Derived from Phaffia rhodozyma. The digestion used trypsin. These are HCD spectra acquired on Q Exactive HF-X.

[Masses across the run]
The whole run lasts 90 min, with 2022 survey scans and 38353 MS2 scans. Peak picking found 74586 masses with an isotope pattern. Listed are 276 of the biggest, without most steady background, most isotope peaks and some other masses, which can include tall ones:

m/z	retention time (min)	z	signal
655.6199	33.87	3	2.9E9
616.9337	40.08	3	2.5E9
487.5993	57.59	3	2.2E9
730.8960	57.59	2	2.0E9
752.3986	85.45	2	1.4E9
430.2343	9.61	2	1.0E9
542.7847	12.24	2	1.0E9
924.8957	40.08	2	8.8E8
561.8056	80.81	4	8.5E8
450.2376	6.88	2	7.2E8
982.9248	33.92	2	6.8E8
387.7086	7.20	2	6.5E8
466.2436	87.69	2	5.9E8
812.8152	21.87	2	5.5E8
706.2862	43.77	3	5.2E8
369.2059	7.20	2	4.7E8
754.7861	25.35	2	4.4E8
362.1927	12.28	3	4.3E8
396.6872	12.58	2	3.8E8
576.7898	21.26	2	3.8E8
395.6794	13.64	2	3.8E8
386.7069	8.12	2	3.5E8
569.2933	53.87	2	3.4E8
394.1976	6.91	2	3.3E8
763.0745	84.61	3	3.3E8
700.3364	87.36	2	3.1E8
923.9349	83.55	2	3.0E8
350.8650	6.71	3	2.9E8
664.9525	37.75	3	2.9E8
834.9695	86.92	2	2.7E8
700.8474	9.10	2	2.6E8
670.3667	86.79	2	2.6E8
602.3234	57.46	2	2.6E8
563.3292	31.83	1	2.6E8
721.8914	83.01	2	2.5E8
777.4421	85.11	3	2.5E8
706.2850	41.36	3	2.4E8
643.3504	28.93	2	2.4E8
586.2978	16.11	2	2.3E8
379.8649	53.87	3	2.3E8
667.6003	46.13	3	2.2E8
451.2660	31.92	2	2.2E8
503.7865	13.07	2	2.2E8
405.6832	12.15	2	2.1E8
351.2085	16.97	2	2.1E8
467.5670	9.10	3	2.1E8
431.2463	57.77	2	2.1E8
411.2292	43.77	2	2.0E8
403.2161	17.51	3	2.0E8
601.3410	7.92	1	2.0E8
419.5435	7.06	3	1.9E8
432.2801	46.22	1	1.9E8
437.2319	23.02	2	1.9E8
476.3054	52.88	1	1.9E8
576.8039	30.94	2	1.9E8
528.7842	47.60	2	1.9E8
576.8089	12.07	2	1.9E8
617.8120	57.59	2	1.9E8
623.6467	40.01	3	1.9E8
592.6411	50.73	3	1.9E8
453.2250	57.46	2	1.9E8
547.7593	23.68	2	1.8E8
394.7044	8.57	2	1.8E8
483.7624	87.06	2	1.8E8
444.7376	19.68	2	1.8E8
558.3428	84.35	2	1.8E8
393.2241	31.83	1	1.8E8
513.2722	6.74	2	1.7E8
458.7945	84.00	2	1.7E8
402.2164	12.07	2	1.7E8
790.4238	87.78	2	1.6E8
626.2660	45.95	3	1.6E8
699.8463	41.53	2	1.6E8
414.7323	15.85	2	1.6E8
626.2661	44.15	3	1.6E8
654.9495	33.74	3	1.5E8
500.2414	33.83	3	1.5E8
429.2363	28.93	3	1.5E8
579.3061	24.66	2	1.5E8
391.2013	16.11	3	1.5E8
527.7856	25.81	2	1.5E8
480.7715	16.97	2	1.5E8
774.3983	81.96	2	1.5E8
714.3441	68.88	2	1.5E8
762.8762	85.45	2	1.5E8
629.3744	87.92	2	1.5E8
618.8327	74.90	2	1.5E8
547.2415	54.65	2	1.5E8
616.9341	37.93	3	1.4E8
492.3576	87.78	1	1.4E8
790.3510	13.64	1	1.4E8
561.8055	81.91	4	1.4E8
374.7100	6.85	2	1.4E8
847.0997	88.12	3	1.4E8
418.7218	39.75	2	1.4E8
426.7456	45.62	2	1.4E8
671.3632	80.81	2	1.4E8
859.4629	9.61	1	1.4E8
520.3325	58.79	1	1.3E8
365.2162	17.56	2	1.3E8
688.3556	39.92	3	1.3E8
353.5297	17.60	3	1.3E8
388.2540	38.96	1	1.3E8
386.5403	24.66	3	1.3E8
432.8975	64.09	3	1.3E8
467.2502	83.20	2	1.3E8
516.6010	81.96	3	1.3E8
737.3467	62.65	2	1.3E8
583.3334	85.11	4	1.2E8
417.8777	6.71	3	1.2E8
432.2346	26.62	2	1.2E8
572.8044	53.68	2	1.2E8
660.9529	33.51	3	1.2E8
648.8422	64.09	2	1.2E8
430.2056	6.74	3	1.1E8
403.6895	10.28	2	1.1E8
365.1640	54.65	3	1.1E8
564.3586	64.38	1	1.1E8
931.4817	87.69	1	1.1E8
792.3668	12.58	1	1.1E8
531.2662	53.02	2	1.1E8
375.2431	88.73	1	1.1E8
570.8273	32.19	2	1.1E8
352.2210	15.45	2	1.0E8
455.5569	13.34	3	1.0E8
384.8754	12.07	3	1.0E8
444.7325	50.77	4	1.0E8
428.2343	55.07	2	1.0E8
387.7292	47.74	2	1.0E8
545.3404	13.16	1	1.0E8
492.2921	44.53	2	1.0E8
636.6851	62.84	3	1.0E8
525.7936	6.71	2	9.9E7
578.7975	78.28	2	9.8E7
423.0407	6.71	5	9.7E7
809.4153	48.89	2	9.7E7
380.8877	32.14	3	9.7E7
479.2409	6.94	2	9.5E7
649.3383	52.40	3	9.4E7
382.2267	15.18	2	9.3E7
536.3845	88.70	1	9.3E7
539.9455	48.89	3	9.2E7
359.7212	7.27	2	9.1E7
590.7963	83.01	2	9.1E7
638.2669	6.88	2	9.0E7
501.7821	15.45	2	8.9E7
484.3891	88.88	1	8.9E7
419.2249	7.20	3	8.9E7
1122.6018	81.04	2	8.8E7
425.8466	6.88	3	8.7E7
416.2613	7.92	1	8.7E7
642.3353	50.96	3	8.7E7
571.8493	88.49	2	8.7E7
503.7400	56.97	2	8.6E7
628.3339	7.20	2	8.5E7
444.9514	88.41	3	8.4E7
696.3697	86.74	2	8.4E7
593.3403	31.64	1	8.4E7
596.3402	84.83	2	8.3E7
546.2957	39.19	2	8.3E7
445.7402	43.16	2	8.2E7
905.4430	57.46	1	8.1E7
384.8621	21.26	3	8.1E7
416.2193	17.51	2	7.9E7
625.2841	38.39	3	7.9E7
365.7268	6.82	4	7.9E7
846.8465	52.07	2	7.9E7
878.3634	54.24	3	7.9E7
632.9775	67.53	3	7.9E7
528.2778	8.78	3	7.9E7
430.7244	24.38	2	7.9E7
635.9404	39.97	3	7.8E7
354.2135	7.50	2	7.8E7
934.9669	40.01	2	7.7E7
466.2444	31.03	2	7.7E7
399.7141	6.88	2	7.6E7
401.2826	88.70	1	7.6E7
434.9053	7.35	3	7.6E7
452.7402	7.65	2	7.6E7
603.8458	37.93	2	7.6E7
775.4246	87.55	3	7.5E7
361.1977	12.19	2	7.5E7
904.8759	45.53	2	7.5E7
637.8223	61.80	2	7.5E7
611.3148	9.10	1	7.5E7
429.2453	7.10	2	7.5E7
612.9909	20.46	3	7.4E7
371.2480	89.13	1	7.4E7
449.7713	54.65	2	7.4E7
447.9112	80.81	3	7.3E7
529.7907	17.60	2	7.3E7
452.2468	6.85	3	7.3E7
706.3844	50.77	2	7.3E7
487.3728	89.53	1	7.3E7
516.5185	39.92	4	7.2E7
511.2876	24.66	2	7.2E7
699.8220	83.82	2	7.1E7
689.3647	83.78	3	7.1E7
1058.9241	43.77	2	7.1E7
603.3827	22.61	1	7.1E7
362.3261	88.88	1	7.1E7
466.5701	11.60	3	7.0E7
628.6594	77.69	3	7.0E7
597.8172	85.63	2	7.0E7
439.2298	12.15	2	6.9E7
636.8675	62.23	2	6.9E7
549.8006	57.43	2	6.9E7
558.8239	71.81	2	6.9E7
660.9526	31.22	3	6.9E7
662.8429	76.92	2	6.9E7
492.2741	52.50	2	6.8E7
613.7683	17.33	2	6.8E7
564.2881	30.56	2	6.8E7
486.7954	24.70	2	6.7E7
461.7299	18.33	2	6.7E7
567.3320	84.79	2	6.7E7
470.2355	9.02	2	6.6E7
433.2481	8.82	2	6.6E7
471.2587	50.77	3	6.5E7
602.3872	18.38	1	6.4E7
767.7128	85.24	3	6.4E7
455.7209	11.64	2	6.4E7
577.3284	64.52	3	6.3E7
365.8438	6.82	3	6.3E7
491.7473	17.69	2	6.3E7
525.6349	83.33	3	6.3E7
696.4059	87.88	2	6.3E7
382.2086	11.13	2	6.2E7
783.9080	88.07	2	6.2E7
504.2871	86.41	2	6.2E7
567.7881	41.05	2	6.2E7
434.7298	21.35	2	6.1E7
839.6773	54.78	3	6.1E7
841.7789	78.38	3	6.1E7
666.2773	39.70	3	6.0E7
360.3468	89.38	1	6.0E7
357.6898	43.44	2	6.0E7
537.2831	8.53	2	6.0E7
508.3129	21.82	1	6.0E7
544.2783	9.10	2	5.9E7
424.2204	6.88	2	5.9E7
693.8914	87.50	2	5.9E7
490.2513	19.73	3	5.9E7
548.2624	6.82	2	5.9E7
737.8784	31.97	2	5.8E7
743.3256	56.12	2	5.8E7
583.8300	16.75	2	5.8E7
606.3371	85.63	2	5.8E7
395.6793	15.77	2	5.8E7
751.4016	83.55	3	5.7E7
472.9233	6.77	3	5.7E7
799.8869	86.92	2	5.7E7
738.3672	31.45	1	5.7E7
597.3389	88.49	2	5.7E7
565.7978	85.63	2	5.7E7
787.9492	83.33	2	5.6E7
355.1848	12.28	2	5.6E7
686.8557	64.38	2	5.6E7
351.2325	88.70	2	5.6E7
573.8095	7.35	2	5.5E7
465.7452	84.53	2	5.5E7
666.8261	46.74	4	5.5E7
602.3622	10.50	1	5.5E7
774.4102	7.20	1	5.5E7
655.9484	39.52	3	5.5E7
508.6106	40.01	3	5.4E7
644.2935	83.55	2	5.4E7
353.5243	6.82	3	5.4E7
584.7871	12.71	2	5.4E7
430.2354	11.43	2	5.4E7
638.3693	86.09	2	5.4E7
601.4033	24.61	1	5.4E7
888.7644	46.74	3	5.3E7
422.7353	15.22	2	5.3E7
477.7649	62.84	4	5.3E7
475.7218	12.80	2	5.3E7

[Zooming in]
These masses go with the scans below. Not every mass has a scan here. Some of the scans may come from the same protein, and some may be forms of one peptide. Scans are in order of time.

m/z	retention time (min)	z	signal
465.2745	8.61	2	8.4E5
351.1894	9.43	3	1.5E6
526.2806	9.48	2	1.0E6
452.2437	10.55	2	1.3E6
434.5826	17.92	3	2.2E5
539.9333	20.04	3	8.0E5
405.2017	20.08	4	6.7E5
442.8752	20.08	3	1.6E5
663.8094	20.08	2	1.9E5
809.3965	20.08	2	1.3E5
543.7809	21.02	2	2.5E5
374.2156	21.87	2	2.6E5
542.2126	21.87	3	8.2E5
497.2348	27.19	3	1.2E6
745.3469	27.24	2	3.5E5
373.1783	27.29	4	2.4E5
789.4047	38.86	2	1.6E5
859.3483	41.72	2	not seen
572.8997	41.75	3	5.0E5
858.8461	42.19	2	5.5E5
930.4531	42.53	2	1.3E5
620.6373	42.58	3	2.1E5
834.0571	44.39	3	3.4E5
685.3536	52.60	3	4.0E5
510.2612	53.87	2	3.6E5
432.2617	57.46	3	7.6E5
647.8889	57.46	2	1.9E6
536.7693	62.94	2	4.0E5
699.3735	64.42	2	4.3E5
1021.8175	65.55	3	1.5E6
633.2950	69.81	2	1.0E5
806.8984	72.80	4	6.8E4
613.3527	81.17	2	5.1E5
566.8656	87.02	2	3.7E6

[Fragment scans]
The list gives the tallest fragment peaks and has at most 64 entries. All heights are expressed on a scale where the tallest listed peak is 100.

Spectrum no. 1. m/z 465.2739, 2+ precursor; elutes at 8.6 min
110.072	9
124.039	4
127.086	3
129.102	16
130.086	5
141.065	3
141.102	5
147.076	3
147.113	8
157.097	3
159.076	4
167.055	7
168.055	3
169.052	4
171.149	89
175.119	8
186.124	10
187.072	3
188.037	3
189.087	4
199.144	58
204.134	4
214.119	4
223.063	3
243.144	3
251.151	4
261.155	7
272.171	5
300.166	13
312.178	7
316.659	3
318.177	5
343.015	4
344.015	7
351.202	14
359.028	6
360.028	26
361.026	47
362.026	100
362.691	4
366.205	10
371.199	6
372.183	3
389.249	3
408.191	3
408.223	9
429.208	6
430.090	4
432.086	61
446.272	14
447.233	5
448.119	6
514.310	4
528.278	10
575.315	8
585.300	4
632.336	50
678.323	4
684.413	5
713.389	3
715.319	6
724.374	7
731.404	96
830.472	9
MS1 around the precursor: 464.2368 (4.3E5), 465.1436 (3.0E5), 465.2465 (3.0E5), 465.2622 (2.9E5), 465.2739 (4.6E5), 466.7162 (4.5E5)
Possible sequences:
#1 VVVGEK[GG]GK 98%
Source protein: chitin synthase (A0A0F7SQE5, Phaffia rhodozyma)
Annotation:
y1-H2O 129.102
y1-NH3 130.086
y1 147.113
internal-VG 157.097
internal-GE-CO 159.076
a2 171.149
y2-H2O 186.124
internal-GE 187.072
b2 199.144
y2 204.134
internal-K[GG]G-CO 272.171
internal-K[GG]G 300.166
y6²⁺ 366.205
internal-GEK[GG] 429.208
y3 446.272
internal-VGEK[GG] 528.278
y4 575.315
y5 632.336
y6-H2O 713.389
y6 731.404
y7 830.472

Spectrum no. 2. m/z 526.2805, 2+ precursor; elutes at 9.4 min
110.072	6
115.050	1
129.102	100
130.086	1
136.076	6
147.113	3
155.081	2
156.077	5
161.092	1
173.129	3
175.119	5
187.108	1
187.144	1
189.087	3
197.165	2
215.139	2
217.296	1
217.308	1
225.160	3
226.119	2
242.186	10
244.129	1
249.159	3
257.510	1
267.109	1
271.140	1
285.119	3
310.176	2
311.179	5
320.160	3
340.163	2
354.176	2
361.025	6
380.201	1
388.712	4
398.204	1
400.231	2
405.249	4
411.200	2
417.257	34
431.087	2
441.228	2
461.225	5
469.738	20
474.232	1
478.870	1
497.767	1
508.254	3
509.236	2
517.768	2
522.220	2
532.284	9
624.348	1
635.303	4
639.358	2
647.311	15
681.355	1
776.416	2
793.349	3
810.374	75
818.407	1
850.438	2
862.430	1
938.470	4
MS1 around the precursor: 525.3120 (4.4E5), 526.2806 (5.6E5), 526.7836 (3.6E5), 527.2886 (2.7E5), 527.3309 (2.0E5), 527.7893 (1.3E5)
Possible sequences:
#1 LKYDDK[GG]R 99%
Source protein: chitin synthase (A0A0F7SQE5, Phaffia rhodozyma)
Annotation:
Imm-Y 136.076
y1 175.119
b2-NH3 225.160
b2 242.186
y2-NH3 400.231
b3 405.249
y2 417.257
y6-NH3²⁺ 461.225
y6²⁺ 469.738
p-NH3²⁺ 517.768
internal-KYDD 522.220
y3 532.284
b5 635.303
y4 647.311
y5-NH3 793.349
y5 810.374
y6 938.470

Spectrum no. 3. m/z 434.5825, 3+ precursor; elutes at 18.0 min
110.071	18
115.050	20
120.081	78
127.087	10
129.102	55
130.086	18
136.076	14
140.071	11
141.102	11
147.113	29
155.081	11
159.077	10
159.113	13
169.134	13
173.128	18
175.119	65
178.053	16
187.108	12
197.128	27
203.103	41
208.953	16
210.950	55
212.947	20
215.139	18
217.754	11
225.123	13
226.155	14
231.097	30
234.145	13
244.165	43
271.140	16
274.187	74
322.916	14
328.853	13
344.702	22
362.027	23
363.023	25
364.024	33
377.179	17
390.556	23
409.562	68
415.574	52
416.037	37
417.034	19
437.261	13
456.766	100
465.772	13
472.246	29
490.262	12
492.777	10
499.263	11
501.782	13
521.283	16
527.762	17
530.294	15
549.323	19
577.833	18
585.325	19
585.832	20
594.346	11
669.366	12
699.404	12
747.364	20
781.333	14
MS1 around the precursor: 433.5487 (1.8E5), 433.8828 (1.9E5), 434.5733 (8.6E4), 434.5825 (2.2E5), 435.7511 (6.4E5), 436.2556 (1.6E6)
Possible sequences:
#1 FK[GG]GRPGTLSPK 85%
Source protein: Holocytochrome c-type synthase (A0A0F7SRS2, Phaffia rhodozyma)
Annotation:
Imm-F 120.081
y1-H2O 129.102
y1-NH3 130.086
y1 147.113
y2-H2O 226.155
y2 244.165
y9²⁺ 456.766
y10²⁺ 577.833
b4-H2O 585.325
y7 699.404

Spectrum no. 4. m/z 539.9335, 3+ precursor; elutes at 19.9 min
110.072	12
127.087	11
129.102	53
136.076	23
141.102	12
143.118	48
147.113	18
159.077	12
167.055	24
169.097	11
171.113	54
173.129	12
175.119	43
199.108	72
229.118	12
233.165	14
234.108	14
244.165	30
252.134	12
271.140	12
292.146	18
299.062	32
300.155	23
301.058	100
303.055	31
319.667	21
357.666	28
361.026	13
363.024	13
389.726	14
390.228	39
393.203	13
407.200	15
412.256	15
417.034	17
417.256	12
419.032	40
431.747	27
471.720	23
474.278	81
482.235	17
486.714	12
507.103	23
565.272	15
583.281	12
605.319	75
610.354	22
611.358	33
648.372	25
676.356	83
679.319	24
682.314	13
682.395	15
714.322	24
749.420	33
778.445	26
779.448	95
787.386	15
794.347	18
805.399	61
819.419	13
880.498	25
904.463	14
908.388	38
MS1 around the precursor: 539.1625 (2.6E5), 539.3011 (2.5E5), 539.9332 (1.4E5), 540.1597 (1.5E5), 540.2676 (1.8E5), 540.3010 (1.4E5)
Possible sequences:
#1 KTDHTMVEAMGK[GG]R 99%
Source protein: chitin synthase (A0A0F7SQE5, Phaffia rhodozyma)
Annotation:
Imm-H 110.072
y1 175.119
b5²⁺ 292.146
internal-VEA 300.155
b6²⁺ 357.666
b7²⁺ 407.200
y2 417.256
b8²⁺ 471.720
y3 474.278
b4 482.235
b5-H2O 565.272
b5 583.281
y4 605.319
y5 676.356
b6 714.322
y6-H2O 787.386
y6 805.399
y7 904.463

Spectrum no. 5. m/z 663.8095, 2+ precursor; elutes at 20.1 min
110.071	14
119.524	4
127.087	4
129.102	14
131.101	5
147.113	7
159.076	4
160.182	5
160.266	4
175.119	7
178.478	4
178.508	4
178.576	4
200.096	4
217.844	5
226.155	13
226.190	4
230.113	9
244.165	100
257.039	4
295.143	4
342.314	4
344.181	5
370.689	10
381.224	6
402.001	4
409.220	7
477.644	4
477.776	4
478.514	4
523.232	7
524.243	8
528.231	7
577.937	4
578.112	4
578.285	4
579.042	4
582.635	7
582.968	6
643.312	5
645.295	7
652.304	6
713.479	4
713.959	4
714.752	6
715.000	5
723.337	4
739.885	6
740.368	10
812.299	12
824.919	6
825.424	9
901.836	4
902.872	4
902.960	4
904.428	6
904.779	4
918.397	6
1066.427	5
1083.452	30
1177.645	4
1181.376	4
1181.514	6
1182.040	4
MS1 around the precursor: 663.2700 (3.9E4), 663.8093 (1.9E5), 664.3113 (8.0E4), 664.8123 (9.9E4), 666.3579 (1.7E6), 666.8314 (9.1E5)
Possible sequences:
#1 TGLHDQANMDPK 99%
Source protein: chitin synthase (A0A0F7SQE5, Phaffia rhodozyma)
Annotation:
Imm-H 110.071
y1-H2O 129.102
y1 147.113
b2 159.076
y2-H2O 226.155
y2 244.165
a4 381.224
b4 409.220
b5 524.243
y9²⁺ 528.231
b6 652.304
b7 723.337
y8 918.397
b10-NH3 1066.427
b10 1083.452

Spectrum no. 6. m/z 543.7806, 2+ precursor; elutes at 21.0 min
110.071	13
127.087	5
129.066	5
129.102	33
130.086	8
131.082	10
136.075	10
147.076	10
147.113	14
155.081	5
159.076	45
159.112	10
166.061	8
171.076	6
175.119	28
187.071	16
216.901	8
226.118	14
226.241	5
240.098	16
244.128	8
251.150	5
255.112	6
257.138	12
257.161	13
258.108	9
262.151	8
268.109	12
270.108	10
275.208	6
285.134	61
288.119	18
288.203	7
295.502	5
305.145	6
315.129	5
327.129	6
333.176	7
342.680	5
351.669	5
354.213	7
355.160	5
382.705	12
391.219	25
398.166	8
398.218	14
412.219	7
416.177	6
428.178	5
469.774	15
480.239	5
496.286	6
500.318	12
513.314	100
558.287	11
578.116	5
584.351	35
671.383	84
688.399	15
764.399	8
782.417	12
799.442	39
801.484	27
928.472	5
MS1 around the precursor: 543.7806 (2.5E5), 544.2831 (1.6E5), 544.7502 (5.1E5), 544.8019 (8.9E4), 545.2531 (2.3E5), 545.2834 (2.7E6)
Possible sequences:
#1 TGEQSAPQIR 99%
Source protein: chitin synthase (A0A0F7SQE5, Phaffia rhodozyma)
Annotation:
a2 131.082
b2 159.076
y1 175.119
internal-GE 187.071
internal-PQ 226.118
internal-EQ-H2O 240.098
internal-EQ 258.108
b3-H2O 270.108
b3 288.119
y2 288.203
internal-GEQ 315.129
y7-H2O²⁺ 391.219
b4-H2O 398.166
b4 416.177
y4-NH3 496.286
y4 513.314
y5 584.351
y6 671.383
y7-NH3 782.417
y7 799.442

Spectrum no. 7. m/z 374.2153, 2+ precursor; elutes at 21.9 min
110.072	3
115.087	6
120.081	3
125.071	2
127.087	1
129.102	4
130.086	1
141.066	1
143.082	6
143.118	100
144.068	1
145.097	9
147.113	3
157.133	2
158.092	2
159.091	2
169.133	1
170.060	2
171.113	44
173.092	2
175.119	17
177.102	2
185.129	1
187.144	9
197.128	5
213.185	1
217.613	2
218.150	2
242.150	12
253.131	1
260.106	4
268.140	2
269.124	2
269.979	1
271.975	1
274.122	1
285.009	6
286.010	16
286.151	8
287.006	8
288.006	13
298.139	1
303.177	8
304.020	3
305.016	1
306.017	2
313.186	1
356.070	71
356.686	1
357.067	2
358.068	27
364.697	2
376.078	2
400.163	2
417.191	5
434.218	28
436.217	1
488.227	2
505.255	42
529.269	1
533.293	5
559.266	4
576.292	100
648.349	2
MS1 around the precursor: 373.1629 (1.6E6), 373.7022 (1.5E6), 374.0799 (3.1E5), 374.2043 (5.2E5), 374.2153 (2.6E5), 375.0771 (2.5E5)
Possible sequences:
#1 TIDSLAK 75%
#2 TLDSLAK 15%
The sequence fits with Ile and with Leu.
Source protein: chitin synthase (A0A0F7SQE5, Phaffia rhodozyma)
Annotation (best match):
y1-H2O 129.102
y1-NH3 130.086
y1 147.113
a2 187.144
b2-H2O 197.128
y2 218.150
b4 417.191
y5 533.293

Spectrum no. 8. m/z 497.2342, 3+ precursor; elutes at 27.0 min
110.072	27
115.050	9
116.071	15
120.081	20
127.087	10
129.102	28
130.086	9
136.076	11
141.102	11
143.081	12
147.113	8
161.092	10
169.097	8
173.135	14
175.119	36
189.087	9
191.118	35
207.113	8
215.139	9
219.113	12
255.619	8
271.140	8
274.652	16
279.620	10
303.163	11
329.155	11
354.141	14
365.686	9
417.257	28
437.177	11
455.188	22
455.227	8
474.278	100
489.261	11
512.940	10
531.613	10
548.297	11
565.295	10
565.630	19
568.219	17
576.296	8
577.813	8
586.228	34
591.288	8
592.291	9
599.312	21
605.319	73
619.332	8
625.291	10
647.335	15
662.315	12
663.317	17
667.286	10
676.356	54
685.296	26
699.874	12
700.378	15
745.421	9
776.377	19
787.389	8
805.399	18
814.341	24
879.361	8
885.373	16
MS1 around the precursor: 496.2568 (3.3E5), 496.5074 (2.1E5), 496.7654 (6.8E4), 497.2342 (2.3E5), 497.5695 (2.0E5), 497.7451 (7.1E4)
Against scan 4, the neutral mass is about 128.10 Da lighter. The peaks in common include that scan's y1, y2, y3, y4, y5 and y6. Shifted by that mass: scan 4's b4 to 354.141 (b3 here), b5 to 455.188 (b4 here), b6 to 586.228 (b5 here).
Possible sequences:
#1 TDHTMVEAMGK[GG]R 99%
Source protein: chitin synthase (A0A0F7SQE5, Phaffia rhodozyma)
Annotation:
Imm-H 110.072
y1 175.119
a2 189.087
y4²⁺ 303.163
b3 354.141
y2 417.257
b4-H2O 437.177
b4 455.188
y3 474.278
b5-H2O 568.219
b5 586.228
y4 605.319
b6-H2O 667.286
y5 676.356
b6 685.296
y6-H2O 787.389
y6 805.399
b7 814.341
b8 885.373
Likely also present: AFEASGVADK/2 at m/z 497.75, with y1 147.113, b2 219.113, y6 576.296, y7 647.335, b7 662.315, y8 776.377

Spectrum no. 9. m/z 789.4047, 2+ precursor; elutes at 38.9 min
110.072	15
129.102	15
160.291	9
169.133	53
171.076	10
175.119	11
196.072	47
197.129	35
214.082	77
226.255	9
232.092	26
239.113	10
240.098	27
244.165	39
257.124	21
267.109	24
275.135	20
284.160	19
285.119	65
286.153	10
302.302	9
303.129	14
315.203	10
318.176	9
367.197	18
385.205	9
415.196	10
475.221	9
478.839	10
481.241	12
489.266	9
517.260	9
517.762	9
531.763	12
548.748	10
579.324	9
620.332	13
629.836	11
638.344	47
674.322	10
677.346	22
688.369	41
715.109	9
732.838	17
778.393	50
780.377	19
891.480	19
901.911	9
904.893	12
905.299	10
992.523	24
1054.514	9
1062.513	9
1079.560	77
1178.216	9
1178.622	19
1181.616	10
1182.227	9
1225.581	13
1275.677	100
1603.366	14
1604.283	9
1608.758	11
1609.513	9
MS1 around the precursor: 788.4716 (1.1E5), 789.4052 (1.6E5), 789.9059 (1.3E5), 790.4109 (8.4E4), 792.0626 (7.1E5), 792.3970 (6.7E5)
Possible sequences:
#1 GSSAPVSTITSTSSAPK 99%
Source protein: Holocytochrome c-type synthase (A0A0F7SRS2, Phaffia rhodozyma)
Annotation:
y1-H2O 129.102
internal-PV-CO 169.133
internal-PV 197.129
b3-H2O 214.082
b3 232.092
y2 244.165
a4 275.135
internal-PVS 284.160
b4-H2O 285.119
b4 303.129
y3 315.203
y4-NH3 385.205
b6-H2O 481.241
y5 489.266
y11-NH3²⁺ 531.763
y13²⁺ 638.344
y7 677.346
y8 778.393
y9 891.480
y10 992.523
y11 1079.560
y12 1178.622
y13 1275.677

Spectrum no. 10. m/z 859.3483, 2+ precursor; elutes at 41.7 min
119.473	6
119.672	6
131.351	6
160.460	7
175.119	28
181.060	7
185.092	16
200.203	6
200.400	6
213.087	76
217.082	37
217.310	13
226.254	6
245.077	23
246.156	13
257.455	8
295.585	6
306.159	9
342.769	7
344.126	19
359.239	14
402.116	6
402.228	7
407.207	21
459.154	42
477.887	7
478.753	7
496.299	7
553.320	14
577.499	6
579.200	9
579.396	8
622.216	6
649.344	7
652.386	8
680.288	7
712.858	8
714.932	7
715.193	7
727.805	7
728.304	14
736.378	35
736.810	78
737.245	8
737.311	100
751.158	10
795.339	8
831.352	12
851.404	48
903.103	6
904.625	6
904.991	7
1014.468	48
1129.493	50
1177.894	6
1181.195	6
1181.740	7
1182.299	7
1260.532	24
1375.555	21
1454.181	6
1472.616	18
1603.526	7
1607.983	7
Possible sequences:
#1 DEPDMDYDSK[GG]TMR picked at isotope +1 99%
Source protein: chitin synthase (A0A0F7SQE5, Phaffia rhodozyma)
Annotation:
y1 175.119
internal-PD-CO 185.092
internal-PD 213.087
a2 217.082
b2 245.077
y2 306.159
internal-PDM 344.126
y3 407.207
internal-PDMD 459.154
internal-PDMDY 622.216
y4 649.344
y11-H2O²⁺ 727.805
y11-H2O²⁺ 13C 728.304
y5 736.378
y11²⁺ 736.810
internal-PDMDYD 737.245
y11²⁺ 13C 737.311
y6 851.404
y7 1014.468
y8 1129.493
y9 1260.532
y10 1375.555
y11 1472.616

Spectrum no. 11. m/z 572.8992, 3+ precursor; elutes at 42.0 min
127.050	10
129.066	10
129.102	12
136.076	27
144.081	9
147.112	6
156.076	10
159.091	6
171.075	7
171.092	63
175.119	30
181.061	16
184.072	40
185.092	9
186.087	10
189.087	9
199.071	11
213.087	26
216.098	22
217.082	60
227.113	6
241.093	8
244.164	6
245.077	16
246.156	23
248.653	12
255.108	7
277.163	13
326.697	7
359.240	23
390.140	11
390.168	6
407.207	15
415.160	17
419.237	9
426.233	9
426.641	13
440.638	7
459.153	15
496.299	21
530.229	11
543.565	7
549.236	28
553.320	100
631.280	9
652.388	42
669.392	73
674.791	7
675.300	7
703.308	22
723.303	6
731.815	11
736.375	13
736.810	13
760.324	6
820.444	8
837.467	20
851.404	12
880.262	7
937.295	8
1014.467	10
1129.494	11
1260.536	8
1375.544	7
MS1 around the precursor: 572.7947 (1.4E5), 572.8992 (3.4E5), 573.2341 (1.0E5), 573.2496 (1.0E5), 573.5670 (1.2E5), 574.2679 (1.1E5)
Possible sequences:
#1 DEPDMDYDSK[GG]TMR 99%
Source protein: chitin synthase (A0A0F7SQE5, Phaffia rhodozyma)
Annotation:
Imm-Y 136.076
y1 175.119
a2 217.082
b2 245.077
y3 407.207
internal-PDMD 459.153
y5 736.375
y11²⁺ 736.810
y6 851.404
y7 1014.467
y8 1129.494
y9 1260.536

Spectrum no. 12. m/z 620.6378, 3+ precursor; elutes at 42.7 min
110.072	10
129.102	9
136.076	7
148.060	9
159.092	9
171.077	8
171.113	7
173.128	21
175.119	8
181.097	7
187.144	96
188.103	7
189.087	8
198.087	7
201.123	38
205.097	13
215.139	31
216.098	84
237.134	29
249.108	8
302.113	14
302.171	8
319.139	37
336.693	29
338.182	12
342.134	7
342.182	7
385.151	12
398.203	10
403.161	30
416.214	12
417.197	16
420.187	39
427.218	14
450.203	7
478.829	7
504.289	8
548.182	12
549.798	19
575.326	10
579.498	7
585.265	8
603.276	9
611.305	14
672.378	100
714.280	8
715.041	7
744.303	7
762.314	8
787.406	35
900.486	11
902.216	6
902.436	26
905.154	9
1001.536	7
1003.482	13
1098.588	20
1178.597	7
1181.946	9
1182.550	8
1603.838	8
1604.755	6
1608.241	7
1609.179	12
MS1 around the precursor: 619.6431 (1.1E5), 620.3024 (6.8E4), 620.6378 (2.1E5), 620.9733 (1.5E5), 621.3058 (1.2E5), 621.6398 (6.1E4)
Possible sequences:
#1 TLTSDEDPTIDPASK[GG]R 99%
Source protein: Holocytochrome c-type synthase (A0A0F7SRS2, Phaffia rhodozyma)
Annotation:
y1 175.119
a2 187.144
b2 215.139
internal-LTS 302.171
y5²⁺ 336.693
internal-LTSD 417.197
internal-DPTI 427.218
y3 504.289
y9²⁺ 549.798
y4 575.326
y5 672.378
b7-H2O 744.303
b7 762.314
y6 787.406
y7 900.486
y8 1001.536
y9 1098.588

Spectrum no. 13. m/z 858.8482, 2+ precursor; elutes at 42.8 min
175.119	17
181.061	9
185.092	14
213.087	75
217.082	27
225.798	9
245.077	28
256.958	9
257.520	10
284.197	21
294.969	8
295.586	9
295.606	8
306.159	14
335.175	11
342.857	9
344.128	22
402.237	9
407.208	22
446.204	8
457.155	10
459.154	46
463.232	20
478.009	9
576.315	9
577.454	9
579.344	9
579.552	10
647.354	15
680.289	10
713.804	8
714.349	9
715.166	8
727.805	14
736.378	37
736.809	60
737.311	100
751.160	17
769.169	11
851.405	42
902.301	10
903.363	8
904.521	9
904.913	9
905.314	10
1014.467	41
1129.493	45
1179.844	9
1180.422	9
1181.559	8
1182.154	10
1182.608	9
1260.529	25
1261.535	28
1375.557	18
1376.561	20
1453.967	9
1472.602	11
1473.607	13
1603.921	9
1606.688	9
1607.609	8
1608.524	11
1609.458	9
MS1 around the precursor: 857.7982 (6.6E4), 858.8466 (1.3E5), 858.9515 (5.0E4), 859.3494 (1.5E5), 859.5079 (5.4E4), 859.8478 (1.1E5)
The same neutral mass as scan 11, in a different charge state. The peaks in common include that scan's y1, y3, y5, y6, y7, y8, y9 and y11²⁺.
Possible sequences:
#1 DEPDMDYDSK[GG]TMR 99%
Source protein: chitin synthase (A0A0F7SQE5, Phaffia rhodozyma)
Annotation:
y1 175.119
a2 217.082
b2 245.077
y2 306.159
internal-PDM 344.128
y3 407.208
b4 457.155
internal-PDMD 459.154
y11-H2O²⁺ 727.805
y5 736.378
y11²⁺ 736.809
y11²⁺ 13C 737.311
y6 851.405
y7 1014.467
y8 1129.493
y9 1260.529
y9 13C 1261.535
y10 1375.557
y10 13C 1376.561
y11 1472.602
y11 13C 1473.607

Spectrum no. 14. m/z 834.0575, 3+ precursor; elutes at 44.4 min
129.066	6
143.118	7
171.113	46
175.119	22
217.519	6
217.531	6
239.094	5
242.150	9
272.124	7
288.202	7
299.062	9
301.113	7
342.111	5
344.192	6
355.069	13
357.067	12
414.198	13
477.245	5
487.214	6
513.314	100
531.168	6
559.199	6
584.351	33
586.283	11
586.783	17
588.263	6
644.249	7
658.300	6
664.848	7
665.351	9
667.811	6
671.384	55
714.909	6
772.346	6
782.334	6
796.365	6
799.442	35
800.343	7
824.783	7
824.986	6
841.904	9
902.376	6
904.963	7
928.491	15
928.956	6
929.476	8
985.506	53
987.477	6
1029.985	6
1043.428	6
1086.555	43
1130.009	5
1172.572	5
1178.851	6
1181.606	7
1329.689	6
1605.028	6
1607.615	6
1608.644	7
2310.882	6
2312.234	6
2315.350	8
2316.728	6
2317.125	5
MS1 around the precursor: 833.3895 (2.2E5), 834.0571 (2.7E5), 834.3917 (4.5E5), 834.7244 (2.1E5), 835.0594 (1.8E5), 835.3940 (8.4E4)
Compared with scan 6, this peptide measures about 1413.60 Da heavier. Recurring here: that scan's y1, y2, y4, y5, y6 and y7.
Possible sequences:
#1 LGAGDDDGVQDEK[GG]TGEQSAPQIR 99%
Source protein: chitin synthase (A0A0F7SQE5, Phaffia rhodozyma)
Annotation:
internal-GA 129.066
a2 143.118
b2 171.113
y1 175.119
b3 242.150
internal-DGV 272.124
y2 288.202
internal-GAGD 301.113
internal-K[GG]T 344.192
b5 414.198
internal-DEK[GG] 487.214
y4 513.314
y5 584.351
internal-DEK[GG]T 588.263
b7 644.249
y11²⁺ 664.848
y11²⁺ 13C 665.351
y6 671.384
a9 772.346
b9-H2O 782.334
y22³⁺ 796.365
y7 799.442
b9 800.343
y14-H2O²⁺ 841.904
y8 928.491
y16²⁺ 928.956
y9 985.506
b11 1043.428
y10 1086.555
y20²⁺ 1130.009

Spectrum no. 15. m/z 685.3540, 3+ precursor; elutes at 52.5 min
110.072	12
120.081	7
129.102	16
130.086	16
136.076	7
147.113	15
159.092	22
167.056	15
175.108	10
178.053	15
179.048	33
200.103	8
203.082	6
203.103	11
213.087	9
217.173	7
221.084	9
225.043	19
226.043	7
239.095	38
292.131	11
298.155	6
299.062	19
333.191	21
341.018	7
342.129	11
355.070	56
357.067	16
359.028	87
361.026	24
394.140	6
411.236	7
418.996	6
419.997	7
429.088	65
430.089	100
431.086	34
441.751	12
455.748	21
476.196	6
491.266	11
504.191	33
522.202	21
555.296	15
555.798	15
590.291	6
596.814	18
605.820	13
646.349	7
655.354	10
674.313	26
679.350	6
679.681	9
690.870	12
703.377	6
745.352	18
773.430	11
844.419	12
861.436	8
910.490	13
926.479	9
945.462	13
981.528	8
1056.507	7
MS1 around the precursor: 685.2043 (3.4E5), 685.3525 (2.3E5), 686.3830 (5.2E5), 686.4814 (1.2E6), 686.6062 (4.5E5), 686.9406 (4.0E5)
Possible sequences:
#1 TTFVRPAHAQTVAPDEWK 99%
Source protein: chitin synthase (A0A0F7SQE5, Phaffia rhodozyma)
Annotation:
Imm-H 110.072
Imm-F 120.081
y1-H2O 129.102
y1-NH3 130.086
y1 147.113
Imm-W 159.092
a2 175.108
b2 203.103
y2 333.191
internal-PDE 342.129
b8²⁺ 455.748
b9²⁺ 491.266
b10²⁺ 555.296
b10²⁺ 13C 555.798
b11-H2O²⁺ 596.814
b11²⁺ 605.820
b12-H2O²⁺ 646.349
b12²⁺ 655.354
y5 674.313
p-H2O³⁺ 679.350
p-NH3³⁺ 679.681
b13²⁺ 690.870
y6 745.352
b7 773.430
y7 844.419
b16²⁺ 861.436
b8 910.490
y16²⁺ 926.479
y8 945.462
b9 981.528
y9-NH3 1056.507

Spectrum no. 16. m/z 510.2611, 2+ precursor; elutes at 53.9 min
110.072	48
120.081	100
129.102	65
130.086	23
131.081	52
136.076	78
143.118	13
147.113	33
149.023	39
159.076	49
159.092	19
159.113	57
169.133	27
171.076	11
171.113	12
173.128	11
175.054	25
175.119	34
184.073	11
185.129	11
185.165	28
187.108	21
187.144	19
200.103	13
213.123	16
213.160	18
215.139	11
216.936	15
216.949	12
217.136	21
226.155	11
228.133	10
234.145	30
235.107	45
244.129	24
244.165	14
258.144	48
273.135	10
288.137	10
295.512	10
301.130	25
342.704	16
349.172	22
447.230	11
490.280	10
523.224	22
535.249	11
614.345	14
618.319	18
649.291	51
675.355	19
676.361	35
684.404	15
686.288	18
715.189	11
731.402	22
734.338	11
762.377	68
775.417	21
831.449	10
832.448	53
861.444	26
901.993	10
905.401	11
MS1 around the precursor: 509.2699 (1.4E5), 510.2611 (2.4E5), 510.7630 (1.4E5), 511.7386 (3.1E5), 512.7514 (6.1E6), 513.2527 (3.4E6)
Possible sequences:
#1 SAVLNWDSK 99%
Source protein: cellulase (A0A0F7ST51, Phaffia rhodozyma)
Annotation:
y1-H2O 129.102
y1-NH3 130.086
a2 131.081
y1 147.113
b2 159.076
Imm-W 159.092
y2 234.145
b3 258.144
y3 349.172
y4 535.249
y5 649.291
y6 762.377
y7 861.444

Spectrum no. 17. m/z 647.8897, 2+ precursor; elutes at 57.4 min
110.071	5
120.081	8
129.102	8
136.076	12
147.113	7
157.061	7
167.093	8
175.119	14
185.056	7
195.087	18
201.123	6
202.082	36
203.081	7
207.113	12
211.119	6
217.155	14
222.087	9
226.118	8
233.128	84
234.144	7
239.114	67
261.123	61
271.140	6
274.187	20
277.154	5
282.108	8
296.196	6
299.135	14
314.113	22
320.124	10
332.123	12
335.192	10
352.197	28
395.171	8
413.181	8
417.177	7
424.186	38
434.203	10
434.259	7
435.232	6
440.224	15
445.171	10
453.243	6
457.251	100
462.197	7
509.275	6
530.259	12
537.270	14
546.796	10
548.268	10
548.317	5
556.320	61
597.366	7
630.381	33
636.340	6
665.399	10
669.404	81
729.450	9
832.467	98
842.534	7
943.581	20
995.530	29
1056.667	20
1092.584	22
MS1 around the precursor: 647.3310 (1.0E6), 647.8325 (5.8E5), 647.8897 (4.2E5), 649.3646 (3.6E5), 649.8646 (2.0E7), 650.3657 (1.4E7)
Possible sequences:
#1 THLTIVPVVTSK 99%
Source protein: chitin synthase (A0A0F7SQE5, Phaffia rhodozyma)
Annotation:
Imm-H 110.071
y1-H2O 129.102
y1 147.113
a2 211.119
y2 234.144
b2 239.114
internal-VPV 296.196
y3 335.192
b3 352.197
y4 434.259
b4-H2O 435.232
b4 453.243
b5-H2O 548.317
y11²⁺ 597.366
y6 630.381
b6 665.399
y7 729.450
y8 842.534
y9 943.581
y10 1056.667

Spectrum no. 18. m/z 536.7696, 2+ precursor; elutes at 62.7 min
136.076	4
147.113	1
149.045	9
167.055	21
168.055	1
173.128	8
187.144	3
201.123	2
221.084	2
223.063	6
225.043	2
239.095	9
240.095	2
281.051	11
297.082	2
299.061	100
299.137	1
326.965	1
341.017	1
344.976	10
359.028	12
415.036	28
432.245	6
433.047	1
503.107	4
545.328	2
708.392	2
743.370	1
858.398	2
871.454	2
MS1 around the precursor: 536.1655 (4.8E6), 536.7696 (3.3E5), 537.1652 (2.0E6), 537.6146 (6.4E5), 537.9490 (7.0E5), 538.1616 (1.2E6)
Possible sequences:
#1 TLDYYLER 90%
Source protein: chitin synthase (A0A0F7SQE5, Phaffia rhodozyma)
Annotation:
Imm-Y 136.076
a2 187.144
y5 743.370
y6 858.398
Likely also present: SLYYLPSTK/2 at m/z 536.29, with y1 147.113, b2 201.123, y4 432.245, y5 545.328, y6 708.392, y7 871.454

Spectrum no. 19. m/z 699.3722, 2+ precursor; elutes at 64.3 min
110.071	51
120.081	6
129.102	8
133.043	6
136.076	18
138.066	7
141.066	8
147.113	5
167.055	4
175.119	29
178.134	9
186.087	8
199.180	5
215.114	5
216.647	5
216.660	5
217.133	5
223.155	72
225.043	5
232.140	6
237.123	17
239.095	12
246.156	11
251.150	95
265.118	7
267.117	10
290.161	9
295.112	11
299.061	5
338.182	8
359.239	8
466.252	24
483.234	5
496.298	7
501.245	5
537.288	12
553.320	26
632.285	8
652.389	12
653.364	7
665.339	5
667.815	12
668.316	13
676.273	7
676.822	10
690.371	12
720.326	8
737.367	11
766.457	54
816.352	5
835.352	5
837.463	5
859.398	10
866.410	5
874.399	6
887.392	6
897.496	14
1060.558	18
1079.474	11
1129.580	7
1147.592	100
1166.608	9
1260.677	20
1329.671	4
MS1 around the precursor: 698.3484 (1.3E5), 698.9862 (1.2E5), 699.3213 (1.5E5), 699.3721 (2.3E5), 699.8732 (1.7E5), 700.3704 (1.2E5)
Possible sequences:
#1 HLSYMPIVAGGPR 99%
Source protein: Putative metallopeptidase (A0A0F7SXI7, Phaffia rhodozyma)
Annotation:
Imm-H 110.071
Imm-Y 136.076
y1 175.119
internal-AGG 186.087
a2 223.155
b2 251.150
internal-YM-CO 267.117
internal-YM 295.112
b3 338.182
b4-H2O 483.234
b4 501.245
b5 632.285
p-H2O²⁺ 690.371
y8 766.457
y9 897.496
y10 1060.558
y11-H2O 1129.580
y11 1147.592
y12 1260.677

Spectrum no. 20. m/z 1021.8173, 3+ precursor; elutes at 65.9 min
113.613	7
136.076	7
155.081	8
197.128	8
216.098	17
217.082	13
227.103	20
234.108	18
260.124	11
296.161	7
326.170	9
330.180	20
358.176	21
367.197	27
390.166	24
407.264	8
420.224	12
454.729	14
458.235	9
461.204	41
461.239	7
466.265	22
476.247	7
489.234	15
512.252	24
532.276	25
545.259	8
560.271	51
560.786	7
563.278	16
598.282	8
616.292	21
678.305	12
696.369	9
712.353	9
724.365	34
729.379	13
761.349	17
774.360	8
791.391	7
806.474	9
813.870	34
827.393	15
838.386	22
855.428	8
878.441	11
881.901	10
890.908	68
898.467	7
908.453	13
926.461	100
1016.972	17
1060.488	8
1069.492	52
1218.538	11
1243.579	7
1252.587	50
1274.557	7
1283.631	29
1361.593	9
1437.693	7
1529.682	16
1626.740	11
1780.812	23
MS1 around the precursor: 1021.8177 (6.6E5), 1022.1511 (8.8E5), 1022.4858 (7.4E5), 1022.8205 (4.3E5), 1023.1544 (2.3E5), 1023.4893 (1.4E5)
Possible sequences: unidentified

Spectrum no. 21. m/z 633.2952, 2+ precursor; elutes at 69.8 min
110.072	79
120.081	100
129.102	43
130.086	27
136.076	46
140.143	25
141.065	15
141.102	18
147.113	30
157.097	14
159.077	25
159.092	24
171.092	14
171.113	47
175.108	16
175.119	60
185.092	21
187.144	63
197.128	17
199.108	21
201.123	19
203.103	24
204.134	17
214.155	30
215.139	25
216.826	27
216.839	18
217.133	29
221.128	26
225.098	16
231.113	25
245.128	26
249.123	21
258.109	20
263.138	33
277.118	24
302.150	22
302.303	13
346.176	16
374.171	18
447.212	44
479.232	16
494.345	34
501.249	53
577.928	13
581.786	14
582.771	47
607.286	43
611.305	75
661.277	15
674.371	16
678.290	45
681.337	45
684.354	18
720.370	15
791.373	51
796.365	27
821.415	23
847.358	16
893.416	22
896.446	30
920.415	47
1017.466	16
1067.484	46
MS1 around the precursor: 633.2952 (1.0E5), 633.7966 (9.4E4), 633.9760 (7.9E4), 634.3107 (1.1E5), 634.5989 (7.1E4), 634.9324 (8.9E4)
Possible sequences:
#1 TPFEIENMER 95%
Source protein: Putative metallopeptidase (A0A0F7SXI7, Phaffia rhodozyma)
Annotation:
Imm-F 120.081
a2 171.113
y1 175.119
b2 199.108
b3 346.176
internal-PFE 374.171
y9²⁺ 582.771
y5 678.290
y6 791.373
y7 920.415
y8 1067.484

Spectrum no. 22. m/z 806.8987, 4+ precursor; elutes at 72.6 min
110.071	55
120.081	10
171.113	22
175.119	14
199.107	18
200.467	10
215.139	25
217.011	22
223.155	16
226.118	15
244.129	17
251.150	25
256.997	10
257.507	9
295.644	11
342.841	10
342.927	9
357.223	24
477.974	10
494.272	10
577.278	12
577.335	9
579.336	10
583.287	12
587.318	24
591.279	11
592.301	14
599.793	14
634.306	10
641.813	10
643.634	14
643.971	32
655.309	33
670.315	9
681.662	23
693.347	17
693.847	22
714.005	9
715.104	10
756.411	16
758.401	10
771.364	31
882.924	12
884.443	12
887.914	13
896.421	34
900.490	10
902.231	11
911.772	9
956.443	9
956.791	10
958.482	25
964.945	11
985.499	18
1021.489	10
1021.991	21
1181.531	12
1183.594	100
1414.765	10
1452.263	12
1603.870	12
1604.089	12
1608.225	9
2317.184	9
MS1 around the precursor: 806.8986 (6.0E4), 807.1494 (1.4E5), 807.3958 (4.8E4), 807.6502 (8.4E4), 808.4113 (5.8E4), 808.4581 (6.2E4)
Possible sequences:
#1 AATLHYIC[Carbamidomethyl]NHQPFTHHLPTTLTSSSFSR 99%
Source protein: Putative metallopeptidase (A0A0F7SXI7, Phaffia rhodozyma)
Annotation:
Imm-H 110.071
Imm-F 120.081
internal-PT-CO 171.113
y1 175.119
internal-PT 199.107
internal-TL 215.139
internal-LH-CO 223.155
b3-H2O 226.118
b3 244.129
internal-LH 251.150
b5 494.272
y5 583.287
b10²⁺ 591.279
y11²⁺ 592.301
b16³⁺ 643.634
b16³⁺ 13C 643.971
b11²⁺ 655.309
y6 670.315
y7 771.364
y8 884.443
b15-NH3²⁺ 887.914
b15²⁺ 896.421
b16-NH3²⁺ 956.443
y24³⁺ 956.791
y17²⁺ 958.482
b16²⁺ 964.945
y9 985.499
b17²⁺ 1021.489
b17²⁺ 13C 1021.991
y11 1183.594

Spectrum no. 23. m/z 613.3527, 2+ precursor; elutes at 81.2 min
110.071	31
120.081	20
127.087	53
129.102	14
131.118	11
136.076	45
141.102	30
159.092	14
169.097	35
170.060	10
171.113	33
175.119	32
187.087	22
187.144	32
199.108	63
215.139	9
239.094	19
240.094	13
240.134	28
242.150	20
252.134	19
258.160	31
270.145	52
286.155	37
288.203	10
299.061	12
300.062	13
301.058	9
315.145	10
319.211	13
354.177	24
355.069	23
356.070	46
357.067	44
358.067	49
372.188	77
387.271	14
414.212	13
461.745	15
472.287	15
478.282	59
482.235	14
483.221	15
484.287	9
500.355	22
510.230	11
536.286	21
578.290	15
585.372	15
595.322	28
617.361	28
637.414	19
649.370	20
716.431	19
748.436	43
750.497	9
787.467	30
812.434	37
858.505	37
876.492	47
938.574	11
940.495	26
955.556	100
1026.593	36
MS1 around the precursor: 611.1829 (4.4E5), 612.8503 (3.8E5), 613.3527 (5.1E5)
Possible sequences: no reliable match

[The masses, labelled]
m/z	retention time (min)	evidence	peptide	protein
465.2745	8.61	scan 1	VVVGEK[GG]GK	chitin synthase (A0A0F7SQE5)
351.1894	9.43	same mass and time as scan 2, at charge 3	LKYDDK[GG]R	chitin synthase (A0A0F7SQE5)
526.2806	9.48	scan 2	LKYDDK[GG]R	chitin synthase (A0A0F7SQE5)
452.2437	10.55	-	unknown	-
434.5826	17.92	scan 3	FK[GG]GRPGTLSPK	Holocytochrome c-type synthase (A0A0F7SRS2)
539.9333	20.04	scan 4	KTDHTMVEAMGK[GG]R	chitin synthase (A0A0F7SQE5)
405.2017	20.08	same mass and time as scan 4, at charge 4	KTDHTMVEAMGK[GG]R	chitin synthase (A0A0F7SQE5)
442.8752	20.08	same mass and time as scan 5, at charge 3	TGLHDQANMDPK	chitin synthase (A0A0F7SQE5)
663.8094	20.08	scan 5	TGLHDQANMDPK	chitin synthase (A0A0F7SQE5)
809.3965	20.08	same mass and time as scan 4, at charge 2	KTDHTMVEAMGK[GG]R	chitin synthase (A0A0F7SQE5)
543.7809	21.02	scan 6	TGEQSAPQIR	chitin synthase (A0A0F7SQE5)
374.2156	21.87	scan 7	TIDSLAK (I or L uncertain)	chitin synthase (A0A0F7SQE5)
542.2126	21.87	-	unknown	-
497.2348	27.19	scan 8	TDHTMVEAMGK[GG]R	chitin synthase (A0A0F7SQE5)
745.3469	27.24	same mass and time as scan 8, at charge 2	TDHTMVEAMGK[GG]R	chitin synthase (A0A0F7SQE5)
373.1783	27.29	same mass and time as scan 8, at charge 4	TDHTMVEAMGK[GG]R	chitin synthase (A0A0F7SQE5)
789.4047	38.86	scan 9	GSSAPVSTITSTSSAPK	Holocytochrome c-type synthase (A0A0F7SRS2)
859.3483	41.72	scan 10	DEPDMDYDSK[GG]TMR picked at isotope +1	chitin synthase (A0A0F7SQE5)
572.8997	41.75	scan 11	DEPDMDYDSK[GG]TMR	chitin synthase (A0A0F7SQE5)
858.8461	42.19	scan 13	DEPDMDYDSK[GG]TMR	chitin synthase (A0A0F7SQE5)
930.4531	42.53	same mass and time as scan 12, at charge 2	TLTSDEDPTIDPASK[GG]R	Holocytochrome c-type synthase (A0A0F7SRS2)
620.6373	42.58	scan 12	TLTSDEDPTIDPASK[GG]R	Holocytochrome c-type synthase (A0A0F7SRS2)
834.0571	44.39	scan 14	LGAGDDDGVQDEK[GG]TGEQSAPQIR	chitin synthase (A0A0F7SQE5)
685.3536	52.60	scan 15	TTFVRPAHAQTVAPDEWK	chitin synthase (A0A0F7SQE5)
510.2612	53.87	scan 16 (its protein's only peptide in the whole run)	SAVLNWDSK	cellulase (A0A0F7ST51) (rests on one peptide)
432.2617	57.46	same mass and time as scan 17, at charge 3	THLTIVPVVTSK	chitin synthase (A0A0F7SQE5)
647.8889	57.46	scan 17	THLTIVPVVTSK	chitin synthase (A0A0F7SQE5)
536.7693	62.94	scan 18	TLDYYLER	chitin synthase (A0A0F7SQE5)
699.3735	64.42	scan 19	HLSYMPIVAGGPR	Putative metallopeptidase (A0A0F7SXI7)
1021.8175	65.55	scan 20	unknown	-
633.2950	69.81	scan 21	TPFEIENMER	Putative metallopeptidase (A0A0F7SXI7)
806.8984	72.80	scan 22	AATLHYIC[Carbamidomethyl]NHQPFTHHLPTTLTSSSFSR	Putative metallopeptidase (A0A0F7SXI7)
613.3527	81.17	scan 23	unknown	-
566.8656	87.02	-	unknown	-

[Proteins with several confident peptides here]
- Scans 1, 2, 4, 5, 6, 7, 8, 10, 11, 13, 14, 15, 17 and 18: 12 peptides of chitin synthase (A0A0F7SQE5, Phaffia rhodozyma). These scans cover residues 197-204, 492-504, 621-643, 844-856, 895-906, 1026-1037, 1286-1299, 1569-1586 and 1718-1725 of its 1950 residues.
- Scans 3, 9 and 12: 3 peptides of Holocytochrome c-type synthase (A0A0F7SRS2, Phaffia rhodozyma). These scans cover residues 83-99, 169-184 and 250-260 of its 346 residues.
- Scans 19, 21 and 22: 3 peptides of Putative metallopeptidase (A0A0F7SXI7, Phaffia rhodozyma). These scans cover residues 178-187 and 251-291 of its 554 residues.